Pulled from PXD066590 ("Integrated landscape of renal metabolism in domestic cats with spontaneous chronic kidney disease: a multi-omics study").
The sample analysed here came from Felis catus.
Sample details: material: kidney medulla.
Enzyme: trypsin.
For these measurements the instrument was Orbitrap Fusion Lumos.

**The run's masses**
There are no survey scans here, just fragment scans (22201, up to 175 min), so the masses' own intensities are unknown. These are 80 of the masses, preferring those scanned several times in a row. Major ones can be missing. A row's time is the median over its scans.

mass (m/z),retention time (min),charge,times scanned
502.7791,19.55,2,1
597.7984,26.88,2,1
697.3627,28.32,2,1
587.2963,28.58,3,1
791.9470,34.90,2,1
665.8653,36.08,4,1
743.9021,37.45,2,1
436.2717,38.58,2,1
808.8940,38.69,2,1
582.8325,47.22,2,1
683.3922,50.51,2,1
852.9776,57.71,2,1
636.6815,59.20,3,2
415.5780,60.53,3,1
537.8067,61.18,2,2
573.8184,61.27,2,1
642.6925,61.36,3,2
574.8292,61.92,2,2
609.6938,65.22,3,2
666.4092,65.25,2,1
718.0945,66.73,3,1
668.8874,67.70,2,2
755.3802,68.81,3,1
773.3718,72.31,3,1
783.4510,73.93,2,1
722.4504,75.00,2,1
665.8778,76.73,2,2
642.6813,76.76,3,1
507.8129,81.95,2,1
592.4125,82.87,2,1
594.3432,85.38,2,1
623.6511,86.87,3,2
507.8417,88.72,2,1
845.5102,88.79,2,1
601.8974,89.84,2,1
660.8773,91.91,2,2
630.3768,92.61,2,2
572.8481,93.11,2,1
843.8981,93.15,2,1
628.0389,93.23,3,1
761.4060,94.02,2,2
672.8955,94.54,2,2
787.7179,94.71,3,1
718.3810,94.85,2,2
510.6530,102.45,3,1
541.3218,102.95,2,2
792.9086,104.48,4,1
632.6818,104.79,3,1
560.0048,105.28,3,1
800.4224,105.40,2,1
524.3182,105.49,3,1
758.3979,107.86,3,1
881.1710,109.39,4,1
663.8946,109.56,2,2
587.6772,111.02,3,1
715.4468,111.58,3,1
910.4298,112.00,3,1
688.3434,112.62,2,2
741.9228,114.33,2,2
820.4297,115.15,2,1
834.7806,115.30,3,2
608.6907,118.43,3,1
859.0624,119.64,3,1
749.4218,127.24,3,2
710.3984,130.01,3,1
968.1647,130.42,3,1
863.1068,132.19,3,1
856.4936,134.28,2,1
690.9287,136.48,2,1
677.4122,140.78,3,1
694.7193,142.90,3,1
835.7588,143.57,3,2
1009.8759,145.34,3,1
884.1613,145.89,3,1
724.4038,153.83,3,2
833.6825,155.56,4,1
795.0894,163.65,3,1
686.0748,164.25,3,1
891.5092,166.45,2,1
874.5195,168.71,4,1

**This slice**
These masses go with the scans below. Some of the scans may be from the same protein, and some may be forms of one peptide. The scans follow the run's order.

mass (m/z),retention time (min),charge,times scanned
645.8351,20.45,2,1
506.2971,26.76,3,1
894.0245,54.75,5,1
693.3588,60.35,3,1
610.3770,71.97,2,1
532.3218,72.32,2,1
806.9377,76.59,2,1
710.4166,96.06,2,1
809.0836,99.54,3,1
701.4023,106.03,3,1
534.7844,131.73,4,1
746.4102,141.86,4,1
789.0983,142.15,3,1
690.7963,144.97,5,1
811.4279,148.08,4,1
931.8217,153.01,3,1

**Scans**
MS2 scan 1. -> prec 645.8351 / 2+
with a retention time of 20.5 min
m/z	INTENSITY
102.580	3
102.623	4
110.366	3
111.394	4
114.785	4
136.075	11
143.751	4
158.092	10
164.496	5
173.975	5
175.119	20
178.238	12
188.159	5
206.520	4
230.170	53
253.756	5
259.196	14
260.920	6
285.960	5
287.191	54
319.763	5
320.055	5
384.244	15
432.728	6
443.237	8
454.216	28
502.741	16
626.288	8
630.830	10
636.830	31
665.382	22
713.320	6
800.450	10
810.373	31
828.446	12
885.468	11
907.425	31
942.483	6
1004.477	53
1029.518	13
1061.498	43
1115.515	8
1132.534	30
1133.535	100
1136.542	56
Peak annotations: 175.119 = y1, 626.288 = y6, 713.320 = y7, 810.373 = y8, 907.425 = y9, 454.216 = y9(2+), 1004.477 = y10, 502.741 = y10(2+), 287.191 = b1, 384.244 = b2, 665.382 = b5, 828.446 = b6, 885.468 = b7, 942.483 = b8, 1029.518 = b9, 158.092 = y1-NH3, 259.196 = a1, 800.450 = a6, 636.830 = p-H2O(2+), 136.075 = imm. Y, 230.170 = cleaved tag
Leading candidate: [TMT6plex]-GPPPSYGGSSR
Confidence: 0.99
From: RRM domain-containing protein (A0ABI7WIZ7)

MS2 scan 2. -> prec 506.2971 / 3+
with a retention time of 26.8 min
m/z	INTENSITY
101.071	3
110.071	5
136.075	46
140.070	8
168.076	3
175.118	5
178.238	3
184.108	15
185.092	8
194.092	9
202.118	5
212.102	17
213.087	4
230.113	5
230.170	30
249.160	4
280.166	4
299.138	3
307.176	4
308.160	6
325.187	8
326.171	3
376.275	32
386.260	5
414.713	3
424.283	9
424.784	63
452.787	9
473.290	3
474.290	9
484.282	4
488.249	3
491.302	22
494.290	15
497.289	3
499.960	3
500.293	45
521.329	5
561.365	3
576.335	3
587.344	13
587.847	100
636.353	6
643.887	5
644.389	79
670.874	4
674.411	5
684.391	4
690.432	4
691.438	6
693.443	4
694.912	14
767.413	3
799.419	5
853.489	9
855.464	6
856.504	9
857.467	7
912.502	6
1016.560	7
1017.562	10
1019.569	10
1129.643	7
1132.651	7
Peak annotations: 376.275 = y1, 491.302 = y2, 424.784 = y3(2+), 587.847 = y5(2+), 644.389 = y6(2+), 694.912 = y7(2+), 230.113 = b2, 473.290 = y2-H2O, 212.102 = b2-H2O, 213.087 = b2-NH3, 325.187 = b3-H2O, 326.171 = b3-NH3, 488.249 = b4-H2O, 101.071 = a1, 202.118 = a2, 500.293 = p-H2O(3+), 521.329 = internal YK[TMT6plex], 636.353 = internal YK[TMT6plex]D, 684.391 = internal YYK[TMT6plex], 799.419 = internal YYK[TMT6plex]D, 136.075 = imm. Y, 230.170 = cleaved tag
Leading candidate: QTLYYK[TMT6plex]DK[TMT6plex]
Confidence: 0.99
From: Beta-2-glycoprotein 1 (APOH, A0ABI7X0U0)

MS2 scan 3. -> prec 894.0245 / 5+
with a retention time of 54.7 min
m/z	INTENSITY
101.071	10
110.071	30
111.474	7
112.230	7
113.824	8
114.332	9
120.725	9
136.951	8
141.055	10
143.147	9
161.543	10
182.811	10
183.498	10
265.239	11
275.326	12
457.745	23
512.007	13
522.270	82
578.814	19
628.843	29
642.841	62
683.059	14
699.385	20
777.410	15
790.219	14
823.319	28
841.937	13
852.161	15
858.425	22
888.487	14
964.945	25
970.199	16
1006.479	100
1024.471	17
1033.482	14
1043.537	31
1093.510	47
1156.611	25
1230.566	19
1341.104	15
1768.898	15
Peak annotations: 1006.479 = y9, 1093.510 = y10, 1230.566 = y11, 964.945 = y18(2+), 1033.482 = y19(2+), 457.745 = b7(2+), 1043.537 = b8, 522.270 = b8(2+), 1156.611 = b9, 578.814 = b9(2+), 642.841 = b10(2+), 699.385 = b11(2+), 1024.471 = y19-H2O(2+), 777.410 = b13-H2O(2+), 841.937 = b14-NH3(2+), 1768.898 = b15-H2O, 101.071 = imm. Q, 110.071 = imm. H
Leading candidate: [TMT6plex]-REDAAAAEIQLSSQSPMEEQHPDALSSQHSPSTQTESTR
Confidence: 0.90
From: LIM domain 7 (LMO7, A0ABI7W0H4)

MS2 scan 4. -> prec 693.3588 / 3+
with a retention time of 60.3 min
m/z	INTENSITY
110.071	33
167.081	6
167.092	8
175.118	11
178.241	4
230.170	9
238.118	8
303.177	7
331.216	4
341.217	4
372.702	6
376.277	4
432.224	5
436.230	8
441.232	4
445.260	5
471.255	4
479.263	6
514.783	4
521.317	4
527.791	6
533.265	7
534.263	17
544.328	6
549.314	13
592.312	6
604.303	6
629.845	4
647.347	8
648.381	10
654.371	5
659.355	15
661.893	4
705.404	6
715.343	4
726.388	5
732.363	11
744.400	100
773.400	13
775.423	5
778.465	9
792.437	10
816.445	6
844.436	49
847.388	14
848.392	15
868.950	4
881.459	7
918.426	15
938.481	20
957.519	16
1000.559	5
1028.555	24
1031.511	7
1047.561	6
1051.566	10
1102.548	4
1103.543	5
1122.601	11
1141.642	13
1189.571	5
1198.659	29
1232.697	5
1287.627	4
Peak annotations: 175.118 = y1, 303.177 = y2, 432.224 = y3, 533.265 = y4, 604.303 = y5, 732.363 = y6, 847.388 = y7, 918.426 = y8, 1031.511 = y9, 1102.548 = y10, 1189.571 = y11, 436.230 = b4, 549.314 = b5, 648.381 = b6, 705.404 = b7, 792.437 = b8, 1047.561 = b11, 773.400 = b16(2+), 715.343 = y6-NH3, 521.317 = a5, 341.217 = internal NLL, 110.071 = imm. H, 848.392 = y7 iso1, 1103.543 = y10 iso1
Leading candidate: HANLLVGSPSALADQATEQR
Confidence: 0.99
From: Aspartate dehydrogenase domain-containing protein (A0ABI8AL06)

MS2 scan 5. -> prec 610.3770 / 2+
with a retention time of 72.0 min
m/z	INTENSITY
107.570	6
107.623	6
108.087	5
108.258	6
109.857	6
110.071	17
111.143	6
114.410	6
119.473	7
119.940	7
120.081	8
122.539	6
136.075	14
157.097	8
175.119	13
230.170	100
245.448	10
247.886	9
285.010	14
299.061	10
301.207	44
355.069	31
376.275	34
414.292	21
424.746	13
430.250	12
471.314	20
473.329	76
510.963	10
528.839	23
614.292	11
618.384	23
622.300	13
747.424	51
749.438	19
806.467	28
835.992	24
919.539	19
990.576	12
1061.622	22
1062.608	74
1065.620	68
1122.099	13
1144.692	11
Peak annotations: 376.275 = y1, 473.329 = y2, 749.438 = y4, 806.467 = y5, 919.539 = y6, 301.207 = b1, 414.292 = b2, 471.314 = b3, 618.384 = b4, 747.424 = b5, 120.081 = imm. F, 230.170 = cleaved tag
Leading candidate: [TMT6plex]-ALGFEPK[TMT6plex]
Confidence: 0.99
From: EF-hand domain-containing protein (CETN2, A0ABI7VRJ7)

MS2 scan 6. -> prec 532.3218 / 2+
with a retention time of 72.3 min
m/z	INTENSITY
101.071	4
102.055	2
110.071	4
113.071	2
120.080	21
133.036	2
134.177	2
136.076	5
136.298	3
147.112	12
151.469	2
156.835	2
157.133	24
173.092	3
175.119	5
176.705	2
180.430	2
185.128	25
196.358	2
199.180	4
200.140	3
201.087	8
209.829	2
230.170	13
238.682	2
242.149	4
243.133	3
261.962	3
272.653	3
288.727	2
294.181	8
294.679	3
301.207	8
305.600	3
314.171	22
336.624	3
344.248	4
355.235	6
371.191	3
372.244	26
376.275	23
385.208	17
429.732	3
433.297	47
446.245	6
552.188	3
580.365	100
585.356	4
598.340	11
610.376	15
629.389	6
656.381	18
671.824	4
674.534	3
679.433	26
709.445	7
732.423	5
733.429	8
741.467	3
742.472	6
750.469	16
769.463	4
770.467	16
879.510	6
Peak annotations: 376.275 = y1, 433.297 = y2, 580.365 = y3, 679.433 = y4, 750.469 = y5, 879.510 = y6, 185.128 = b2, 314.171 = b3, 385.208 = b4, 157.133 = a2, 173.092 = internal EA-CO, 201.087 = internal EA, 243.133 = internal LE, 102.055 = imm. E, 120.080 = imm. F, 230.170 = cleaved tag
Leading candidate: ALEAVFGK[TMT6plex]
Confidence: 0.99
From: RRM domain-containing protein (A0ABI7WIZ7)

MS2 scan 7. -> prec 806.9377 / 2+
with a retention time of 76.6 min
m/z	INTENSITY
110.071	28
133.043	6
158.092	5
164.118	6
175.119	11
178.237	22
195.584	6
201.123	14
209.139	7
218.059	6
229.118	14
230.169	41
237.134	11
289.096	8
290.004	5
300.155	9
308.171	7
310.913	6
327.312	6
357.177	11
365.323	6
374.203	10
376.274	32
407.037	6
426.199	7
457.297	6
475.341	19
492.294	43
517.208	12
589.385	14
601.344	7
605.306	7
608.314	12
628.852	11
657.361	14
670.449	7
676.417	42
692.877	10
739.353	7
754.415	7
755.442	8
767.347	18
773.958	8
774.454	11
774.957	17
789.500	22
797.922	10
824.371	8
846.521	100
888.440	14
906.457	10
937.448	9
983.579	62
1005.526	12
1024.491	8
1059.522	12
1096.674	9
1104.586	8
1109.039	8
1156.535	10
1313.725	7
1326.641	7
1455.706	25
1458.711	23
Peak annotations: 376.274 = y1, 475.341 = y2, 589.385 = y3, 676.417 = y4, 789.500 = y5, 846.521 = y6, 983.579 = y7, 492.294 = y7(2+), 1096.674 = y8, 628.852 = y9(2+), 1313.725 = y10, 657.361 = y10(2+), 692.877 = y11(2+), 229.118 = b2, 300.155 = b3, 357.177 = b4, 517.208 = b5, 767.347 = b7, 824.371 = b8, 937.448 = b9, 1024.491 = b10, 201.123 = a2, 739.353 = a7, 797.922 = p-H2O(2+), 218.059 = internal GC[Carbamidomethyl], 289.096 = internal AGC[Carbamidomethyl], 308.171 = internal IHG, 110.071 = imm. H, 133.043 = imm. C(cam), 230.169 = cleaved tag
Leading candidate: DLAGC[Carbamidomethyl]IHGLSNVK[TMT6plex]
Confidence: 0.99
From: Isocitrate dehydrogenase [NADP] (IDH2, A0ABI7YM89)

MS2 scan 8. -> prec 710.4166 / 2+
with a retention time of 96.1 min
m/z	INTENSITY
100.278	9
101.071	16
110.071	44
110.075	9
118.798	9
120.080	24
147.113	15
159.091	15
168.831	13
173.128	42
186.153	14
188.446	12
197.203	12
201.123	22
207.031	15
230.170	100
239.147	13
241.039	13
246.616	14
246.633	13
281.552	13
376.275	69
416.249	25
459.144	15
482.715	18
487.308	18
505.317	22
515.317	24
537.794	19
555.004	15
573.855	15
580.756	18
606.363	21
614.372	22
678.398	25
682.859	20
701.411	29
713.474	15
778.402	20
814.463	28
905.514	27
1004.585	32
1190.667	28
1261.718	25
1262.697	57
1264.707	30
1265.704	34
Peak annotations: 376.275 = y1, 505.317 = y2, 606.363 = y3, 905.514 = y6, 1004.585 = y7, 416.249 = b1, 515.317 = b2, 814.463 = b5, 487.308 = y2-H2O, 701.411 = p-H2O(2+), 159.091 = imm. W, 230.170 = cleaved tag
Leading candidate: [TMT6plex]-WVEAVTEK[TMT6plex]
Confidence: 0.98
From: LIM domain 7 (LMO7, A0ABI7W0H4)

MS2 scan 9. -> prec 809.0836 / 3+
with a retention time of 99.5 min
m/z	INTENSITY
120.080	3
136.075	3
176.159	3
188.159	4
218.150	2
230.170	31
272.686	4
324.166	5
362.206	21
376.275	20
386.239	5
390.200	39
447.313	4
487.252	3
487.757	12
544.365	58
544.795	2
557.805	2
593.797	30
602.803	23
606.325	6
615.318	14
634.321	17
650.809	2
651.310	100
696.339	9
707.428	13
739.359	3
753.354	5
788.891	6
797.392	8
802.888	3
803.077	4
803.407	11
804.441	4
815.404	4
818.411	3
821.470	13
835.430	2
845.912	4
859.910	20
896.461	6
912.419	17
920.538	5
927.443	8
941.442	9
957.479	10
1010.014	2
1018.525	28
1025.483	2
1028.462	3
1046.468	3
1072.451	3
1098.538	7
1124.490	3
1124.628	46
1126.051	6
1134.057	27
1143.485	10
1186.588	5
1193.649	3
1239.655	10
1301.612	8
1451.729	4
Peak annotations: 376.275 = y1, 447.313 = y2, 544.365 = y3, 272.686 = y3(2+), 707.428 = y4, 821.470 = y5, 920.538 = y6, 1124.628 = y8, 1239.655 = y9, 1451.729 = y11, 896.461 = y14(2+), 1018.525 = y16(2+), 390.200 = b1, 487.252 = b2, 634.321 = b3, 818.411 = b5, 487.757 = b6(2+), 1186.588 = b8, 593.797 = b8(2+), 1301.612 = b9, 651.310 = b9(2+), 753.354 = b11(2+), 802.888 = b12(2+), 859.910 = b13(2+), 941.442 = b14(2+), 1025.483 = b16(2+), 804.441 = y5-NH3, 1010.014 = y16-NH3(2+), 957.479 = b6-NH3, 362.206 = a1, 606.325 = a3, 803.077 = p-H2O(3+), 803.407 = p-NH3(3+), 120.080 = imm. F, 136.075 = imm. Y, 230.170 = cleaved tag
Leading candidate: [TMT6plex]-C[Carbamidomethyl]PFPSRPDN[Deamidated]GFVNYPAK[TMT6plex]
Confidence: 0.99
From: Beta-2-glycoprotein 1 (APOH, A0ABI7X0U0)

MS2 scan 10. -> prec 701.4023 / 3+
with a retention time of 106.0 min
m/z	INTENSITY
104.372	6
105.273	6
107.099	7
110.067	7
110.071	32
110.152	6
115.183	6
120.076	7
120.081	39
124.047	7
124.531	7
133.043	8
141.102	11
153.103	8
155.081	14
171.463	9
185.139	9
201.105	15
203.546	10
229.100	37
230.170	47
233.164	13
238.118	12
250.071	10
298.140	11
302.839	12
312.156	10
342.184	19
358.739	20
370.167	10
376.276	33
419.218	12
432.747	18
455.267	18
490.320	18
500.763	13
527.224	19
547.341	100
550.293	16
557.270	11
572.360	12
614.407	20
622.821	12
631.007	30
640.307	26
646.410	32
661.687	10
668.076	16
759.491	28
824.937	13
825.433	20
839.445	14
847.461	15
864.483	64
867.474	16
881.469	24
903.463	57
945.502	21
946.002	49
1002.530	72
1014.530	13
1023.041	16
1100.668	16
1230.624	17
Peak annotations: 376.276 = y1, 490.320 = y2, 547.341 = y3, 646.410 = y4, 759.491 = y5, 1100.668 = y8, 572.360 = b3, 903.463 = b6, 1002.530 = b7, 550.293 = b8(2+), 1230.624 = b9, 312.156 = internal DVP, 342.184 = internal PMI, 455.267 = internal PMIL, 230.170 = cleaved tag
Leading candidate: VK[TMT6plex]DTDDVPMILVGNK[TMT6plex]
Confidence: 0.99
From: small monomeric GTPase (RAP1B, A0ABI7WVY0)

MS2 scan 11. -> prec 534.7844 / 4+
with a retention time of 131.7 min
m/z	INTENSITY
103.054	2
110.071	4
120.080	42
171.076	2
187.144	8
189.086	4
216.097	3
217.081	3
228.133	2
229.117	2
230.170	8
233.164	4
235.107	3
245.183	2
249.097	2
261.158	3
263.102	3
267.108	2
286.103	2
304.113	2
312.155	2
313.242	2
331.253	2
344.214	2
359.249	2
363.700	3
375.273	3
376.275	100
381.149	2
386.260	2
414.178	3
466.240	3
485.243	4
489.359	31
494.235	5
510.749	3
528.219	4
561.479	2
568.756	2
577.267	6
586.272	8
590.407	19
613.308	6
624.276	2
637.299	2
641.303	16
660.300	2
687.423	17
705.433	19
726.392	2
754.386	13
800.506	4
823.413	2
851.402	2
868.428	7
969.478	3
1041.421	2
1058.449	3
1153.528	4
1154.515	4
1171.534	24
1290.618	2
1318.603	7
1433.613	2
Peak annotations: 376.275 = y1, 489.359 = y2, 245.183 = y2(2+), 590.407 = y3, 705.433 = y4, 228.133 = b2, 494.235 = b4, 641.303 = b5, 754.386 = b6, 868.428 = b7, 969.478 = b8, 485.243 = b8(2+), 1171.534 = b10, 586.272 = b10(2+), 1318.603 = b11, 359.249 = y1-NH3, 687.423 = y4-H2O, 344.214 = y4-H2O(2+), 800.506 = y5-H2O, 624.276 = b5-NH3, 851.402 = b7-NH3, 1153.528 = b10-H2O, 1154.515 = b10-NH3, 577.267 = b10-H2O(2+), 466.240 = a4, 613.308 = a5, 726.392 = a6, 171.076 = internal TS-H2O, 189.086 = internal TS, 216.097 = internal NT, 217.081 = internal DT, 229.117 = internal LD, 233.164 = internal FL-CO, 235.107 = internal DF-CO, 249.097 = internal EH-H2O, 261.158 = internal FL, 263.102 = internal DF, 267.108 = internal EH, 286.103 = internal TSD-H2O, 304.113 = internal TSD, 381.149 = internal NEH, 414.178 = internal EHF, 528.219 = internal NEHF, 110.071 = imm. H, 120.080 = imm. F, 230.170 = cleaved tag
Leading candidate: LNEHFLNTSDFLDTIK[TMT6plex]
Confidence: 0.99
From: Isocitrate dehydrogenase [NADP] (IDH2, A0ABI7YM89)

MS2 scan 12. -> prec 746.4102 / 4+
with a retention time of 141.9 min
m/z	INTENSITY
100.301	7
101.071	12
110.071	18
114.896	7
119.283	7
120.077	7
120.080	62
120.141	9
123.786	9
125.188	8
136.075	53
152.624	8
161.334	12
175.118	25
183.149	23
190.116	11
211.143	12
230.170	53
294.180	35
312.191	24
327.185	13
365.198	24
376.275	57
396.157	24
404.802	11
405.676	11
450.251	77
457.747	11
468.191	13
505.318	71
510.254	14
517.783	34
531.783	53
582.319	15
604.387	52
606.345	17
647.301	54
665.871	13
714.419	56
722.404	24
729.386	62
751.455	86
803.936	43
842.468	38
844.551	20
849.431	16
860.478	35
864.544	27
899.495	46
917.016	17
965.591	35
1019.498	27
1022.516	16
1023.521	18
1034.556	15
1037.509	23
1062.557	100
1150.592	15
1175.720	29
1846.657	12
Peak annotations: 175.118 = y1, 729.386 = y6, 365.198 = y6(2+), 722.404 = y10(2+), 803.936 = y11(2+), 860.478 = y12(2+), 917.016 = y13(2+), 606.345 = b4, 849.431 = b6, 1037.509 = b8, 1150.592 = b9, 1019.498 = b8-H2O, 101.071 = imm. Q, 120.080 = imm. F, 136.075 = imm. Y, 230.170 = cleaved tag
Leading candidate: [TMT6plex]-AGFTQDTSLILYEEVK[TMT6plex]PNLTER
Confidence: 0.90
From: Ubiquitin carboxyl-terminal hydrolase 7 (USP7, A0ABI7WNU8)

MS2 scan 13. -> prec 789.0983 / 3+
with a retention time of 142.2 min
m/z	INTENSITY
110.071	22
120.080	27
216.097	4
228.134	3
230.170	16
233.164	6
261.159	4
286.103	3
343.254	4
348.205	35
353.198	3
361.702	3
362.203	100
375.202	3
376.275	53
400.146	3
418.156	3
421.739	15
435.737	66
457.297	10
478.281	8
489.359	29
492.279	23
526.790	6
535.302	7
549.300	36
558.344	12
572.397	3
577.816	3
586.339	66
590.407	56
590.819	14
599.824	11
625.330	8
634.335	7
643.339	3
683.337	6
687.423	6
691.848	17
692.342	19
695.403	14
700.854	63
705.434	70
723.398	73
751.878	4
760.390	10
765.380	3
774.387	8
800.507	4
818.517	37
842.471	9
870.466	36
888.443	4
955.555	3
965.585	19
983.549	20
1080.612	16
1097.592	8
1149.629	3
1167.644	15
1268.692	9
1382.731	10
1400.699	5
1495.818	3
Relative to scan 11, the neutral mass is about 229.16 Da heavier. Shared peaks include that scan's y1, y2, y3 and y4. Moved by the same mass: that scan's b2 to 457.297, b4 to 723.398, b5 to 870.466, b6 to 983.549, b7 to 1097.592.
Peak annotations: 376.275 = y1, 489.359 = y2, 590.407 = y3, 705.434 = y4, 818.517 = y5, 965.585 = y6, 1080.612 = y7, 1167.644 = y8, 1268.692 = y9, 1382.731 = y10, 1495.818 = y11, 343.254 = b1, 457.297 = b2, 586.339 = b3, 723.398 = b4, 362.203 = b4(2+), 870.466 = b5, 435.737 = b5(2+), 983.549 = b6, 492.279 = b6(2+), 1097.592 = b7, 549.300 = b7(2+), 599.824 = b8(2+), 643.339 = b9(2+), 1400.699 = b10, 700.854 = b10(2+), 774.387 = b11(2+), 888.443 = b13(2+), 572.397 = y3-H2O, 687.423 = y4-H2O, 800.507 = y5-H2O, 1149.629 = y8-H2O, 353.198 = b4-H2O(2+), 590.819 = b8-H2O(2+), 634.335 = b9-H2O(2+), 691.848 = b10-H2O(2+), 692.342 = b10-NH3(2+), 765.380 = b11-H2O(2+), 558.344 = a3, 695.403 = a4, 842.471 = a5, 955.555 = a6, 216.097 = internal NT, 228.134 = internal LN, 233.164 = internal FL-CO, 261.159 = internal FL, 375.202 = internal FLN, 418.156 = internal NTSD, 110.071 = imm. H, 120.080 = imm. F, 230.170 = cleaved tag
Leading candidate: [TMT6plex]-LNEHFLNTSDFLDTIK[TMT6plex]
Confidence: 0.99
From: Isocitrate dehydrogenase [NADP] (IDH2, A0ABI7YM89)

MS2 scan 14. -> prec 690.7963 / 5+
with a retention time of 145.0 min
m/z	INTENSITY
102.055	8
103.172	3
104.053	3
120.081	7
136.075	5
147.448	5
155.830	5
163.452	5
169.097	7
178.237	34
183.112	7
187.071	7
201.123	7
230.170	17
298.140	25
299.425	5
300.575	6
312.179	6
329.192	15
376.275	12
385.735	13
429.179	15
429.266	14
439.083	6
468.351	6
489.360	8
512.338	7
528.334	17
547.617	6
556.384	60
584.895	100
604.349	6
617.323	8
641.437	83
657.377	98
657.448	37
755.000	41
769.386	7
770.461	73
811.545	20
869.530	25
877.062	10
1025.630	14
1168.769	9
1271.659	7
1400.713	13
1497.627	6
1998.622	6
Peak annotations: 376.275 = y1, 489.360 = y2, 657.448 = y4, 556.384 = y6(2+), 584.895 = y7(2+), 641.437 = y8(2+), 755.000 = y10(2+), 811.545 = y11(2+), 877.062 = y12(2+), 1025.630 = y15(2+), 429.266 = b2, 528.334 = b3, 657.377 = b4, 770.461 = b5, 869.530 = b6, 1271.659 = b10, 1400.713 = b11, 169.097 = internal PA, 183.112 = internal VT-H2O, 187.071 = internal GE, 201.123 = internal VT, 298.140 = internal EPA, 429.179 = internal PAEM, 512.338 = internal GPK[TMT6plex], 102.055 = imm. E, 104.053 = imm. M, 230.170 = cleaved tag
Leading candidate: [TMT6plex]-AQVEIVTDGEEPAEMIQVLGPK[TMT6plex]PALK[TMT6plex]
Confidence: 0.99
From: Gelsolin-like domain-containing protein (CAPG, A0ABI7W0S4)

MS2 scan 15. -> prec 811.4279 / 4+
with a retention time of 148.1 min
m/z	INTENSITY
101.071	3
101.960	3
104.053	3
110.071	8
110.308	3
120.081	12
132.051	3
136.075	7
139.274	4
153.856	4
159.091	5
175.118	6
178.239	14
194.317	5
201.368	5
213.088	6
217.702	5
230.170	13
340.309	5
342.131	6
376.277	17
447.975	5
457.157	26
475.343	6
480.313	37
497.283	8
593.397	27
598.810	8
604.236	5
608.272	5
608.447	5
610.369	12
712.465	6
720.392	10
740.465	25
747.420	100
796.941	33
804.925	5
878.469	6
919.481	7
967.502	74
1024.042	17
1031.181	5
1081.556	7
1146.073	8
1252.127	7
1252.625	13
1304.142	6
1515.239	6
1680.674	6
Peak annotations: 175.118 = y1, 497.283 = y4, 610.369 = y5, 796.941 = y13(2+), 1024.042 = y17(2+), 1081.556 = y18(2+), 1146.073 = y19(2+), 1252.127 = y21(2+), 480.313 = b2, 593.397 = b3, 740.465 = b4, 598.810 = b8(2+), 712.465 = a4, 213.088 = internal PD, 342.131 = internal PDE, 457.157 = internal PDED, 101.071 = imm. Q, 110.071 = imm. H, 120.081 = imm. F, 230.170 = cleaved tag, 1252.625 = y21(2+) iso1
Leading candidate: [TMT6plex]-LHLFPDEDIPEDIRENLVEELPQPR
Confidence: 0.99
From: Mitochondrial ribosomal protein L13 (MRPL13, A0ABI7XYK1)

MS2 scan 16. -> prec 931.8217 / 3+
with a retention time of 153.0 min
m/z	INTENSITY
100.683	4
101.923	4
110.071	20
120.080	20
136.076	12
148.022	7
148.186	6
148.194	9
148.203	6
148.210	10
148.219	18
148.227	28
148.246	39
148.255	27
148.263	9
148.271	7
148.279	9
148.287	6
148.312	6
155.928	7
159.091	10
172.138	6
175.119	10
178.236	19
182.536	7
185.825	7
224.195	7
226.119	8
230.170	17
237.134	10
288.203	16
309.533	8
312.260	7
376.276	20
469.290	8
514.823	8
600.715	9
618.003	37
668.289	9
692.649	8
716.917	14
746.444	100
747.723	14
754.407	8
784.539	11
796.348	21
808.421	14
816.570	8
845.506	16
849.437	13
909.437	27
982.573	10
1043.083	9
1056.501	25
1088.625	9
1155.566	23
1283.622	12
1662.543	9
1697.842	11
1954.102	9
Peak annotations: 376.276 = y1, 746.444 = y4, 845.506 = y5, 982.573 = y6, 668.289 = b3, 796.348 = b4, 909.437 = b5, 1056.501 = b6, 1155.566 = b7, 110.071 = imm. H, 120.080 = imm. F, 136.076 = imm. Y, 159.091 = imm. W, 230.170 = cleaved tag
Leading candidate: [TMT6plex]-C[Carbamidomethyl]YDQIFVQ[Deamidated]WDLLHVPC[Carbamidomethyl]LK[TMT6plex]
Confidence: 0.65
Not ruled out: [TMT6plex]-C[Carbamidomethyl]YDQIFVQWDLLHVPC[Carbamidomethyl]LK[TMT6plex] with an M+1 precursor (confidence 0.25)
From: Mannose-P-dolichol utilization defect 1 (MPDU1, A0ABI7YCC1)

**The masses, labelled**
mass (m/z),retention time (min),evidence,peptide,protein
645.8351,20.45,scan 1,[TMT6plex]-GPPPSYGGSSR,RRM domain-containing protein (A0ABI7WIZ7)
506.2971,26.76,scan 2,QTLYYK[TMT6plex]DK[TMT6plex],APOH
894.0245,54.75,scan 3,[TMT6plex]-REDAAAAEIQLSSQSPMEEQHPDALSSQHSPSTQTESTR,LMO7
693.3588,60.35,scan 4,HANLLVGSPSALADQATEQR,Aspartate dehydrogenase domain-containing protein (A0ABI8AL06)
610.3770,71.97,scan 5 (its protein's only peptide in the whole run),[TMT6plex]-ALGFEPK[TMT6plex],CETN2 (rests on one peptide)
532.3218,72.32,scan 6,ALEAVFGK[TMT6plex],RRM domain-containing protein (A0ABI7WIZ7)
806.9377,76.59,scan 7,DLAGC[Carbamidomethyl]IHGLSNVK[TMT6plex],IDH2
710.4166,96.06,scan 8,[TMT6plex]-WVEAVTEK[TMT6plex],LMO7
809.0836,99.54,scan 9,[TMT6plex]-C[Carbamidomethyl]PFPSRPDN[Deamidated]GFVNYPAK[TMT6plex],APOH
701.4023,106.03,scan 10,VK[TMT6plex]DTDDVPMILVGNK[TMT6plex],RAP1B
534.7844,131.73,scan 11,LNEHFLNTSDFLDTIK[TMT6plex],IDH2
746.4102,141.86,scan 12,[TMT6plex]-AGFTQDTSLILYEEVK[TMT6plex]PNLTER,USP7
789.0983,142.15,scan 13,[TMT6plex]-LNEHFLNTSDFLDTIK[TMT6plex],IDH2
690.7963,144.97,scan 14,[TMT6plex]-AQVEIVTDGEEPAEMIQVLGPK[TMT6plex]PALK[TMT6plex],CAPG
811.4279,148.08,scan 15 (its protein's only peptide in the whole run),[TMT6plex]-LHLFPDEDIPEDIRENLVEELPQPR,MRPL13 (rests on one peptide)
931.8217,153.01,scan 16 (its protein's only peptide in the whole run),[TMT6plex]-C[Carbamidomethyl]YDQIFVQ[Deamidated]WDLLHVPC[Carbamidomethyl]LK[TMT6plex] (uncertain),MPDU1 (rests on one peptide)

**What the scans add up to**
- Scans 1 and 6: 2 peptides of RRM domain-containing protein (A0ABI7WIZ7). These scans cover residues 154-161 and 430-440 of its 522 residues.
- Scans 2 and 9: 2 peptides of Beta-2-glycoprotein 1 (APOH, A0ABI7X0U0). These scans cover residues 205-229 of its 345 residues.
- Scans 3 and 8: 2 peptides of LIM domain 7 (LMO7, A0ABI7W0H4). These scans cover residues 18-25 and 797-835 of its 1633 residues.
- Scans 7, 11 and 13: 2 peptides of Isocitrate dehydrogenase [NADP] (IDH2, A0ABI7YM89). These scans cover residues 414-442 of its 452 residues.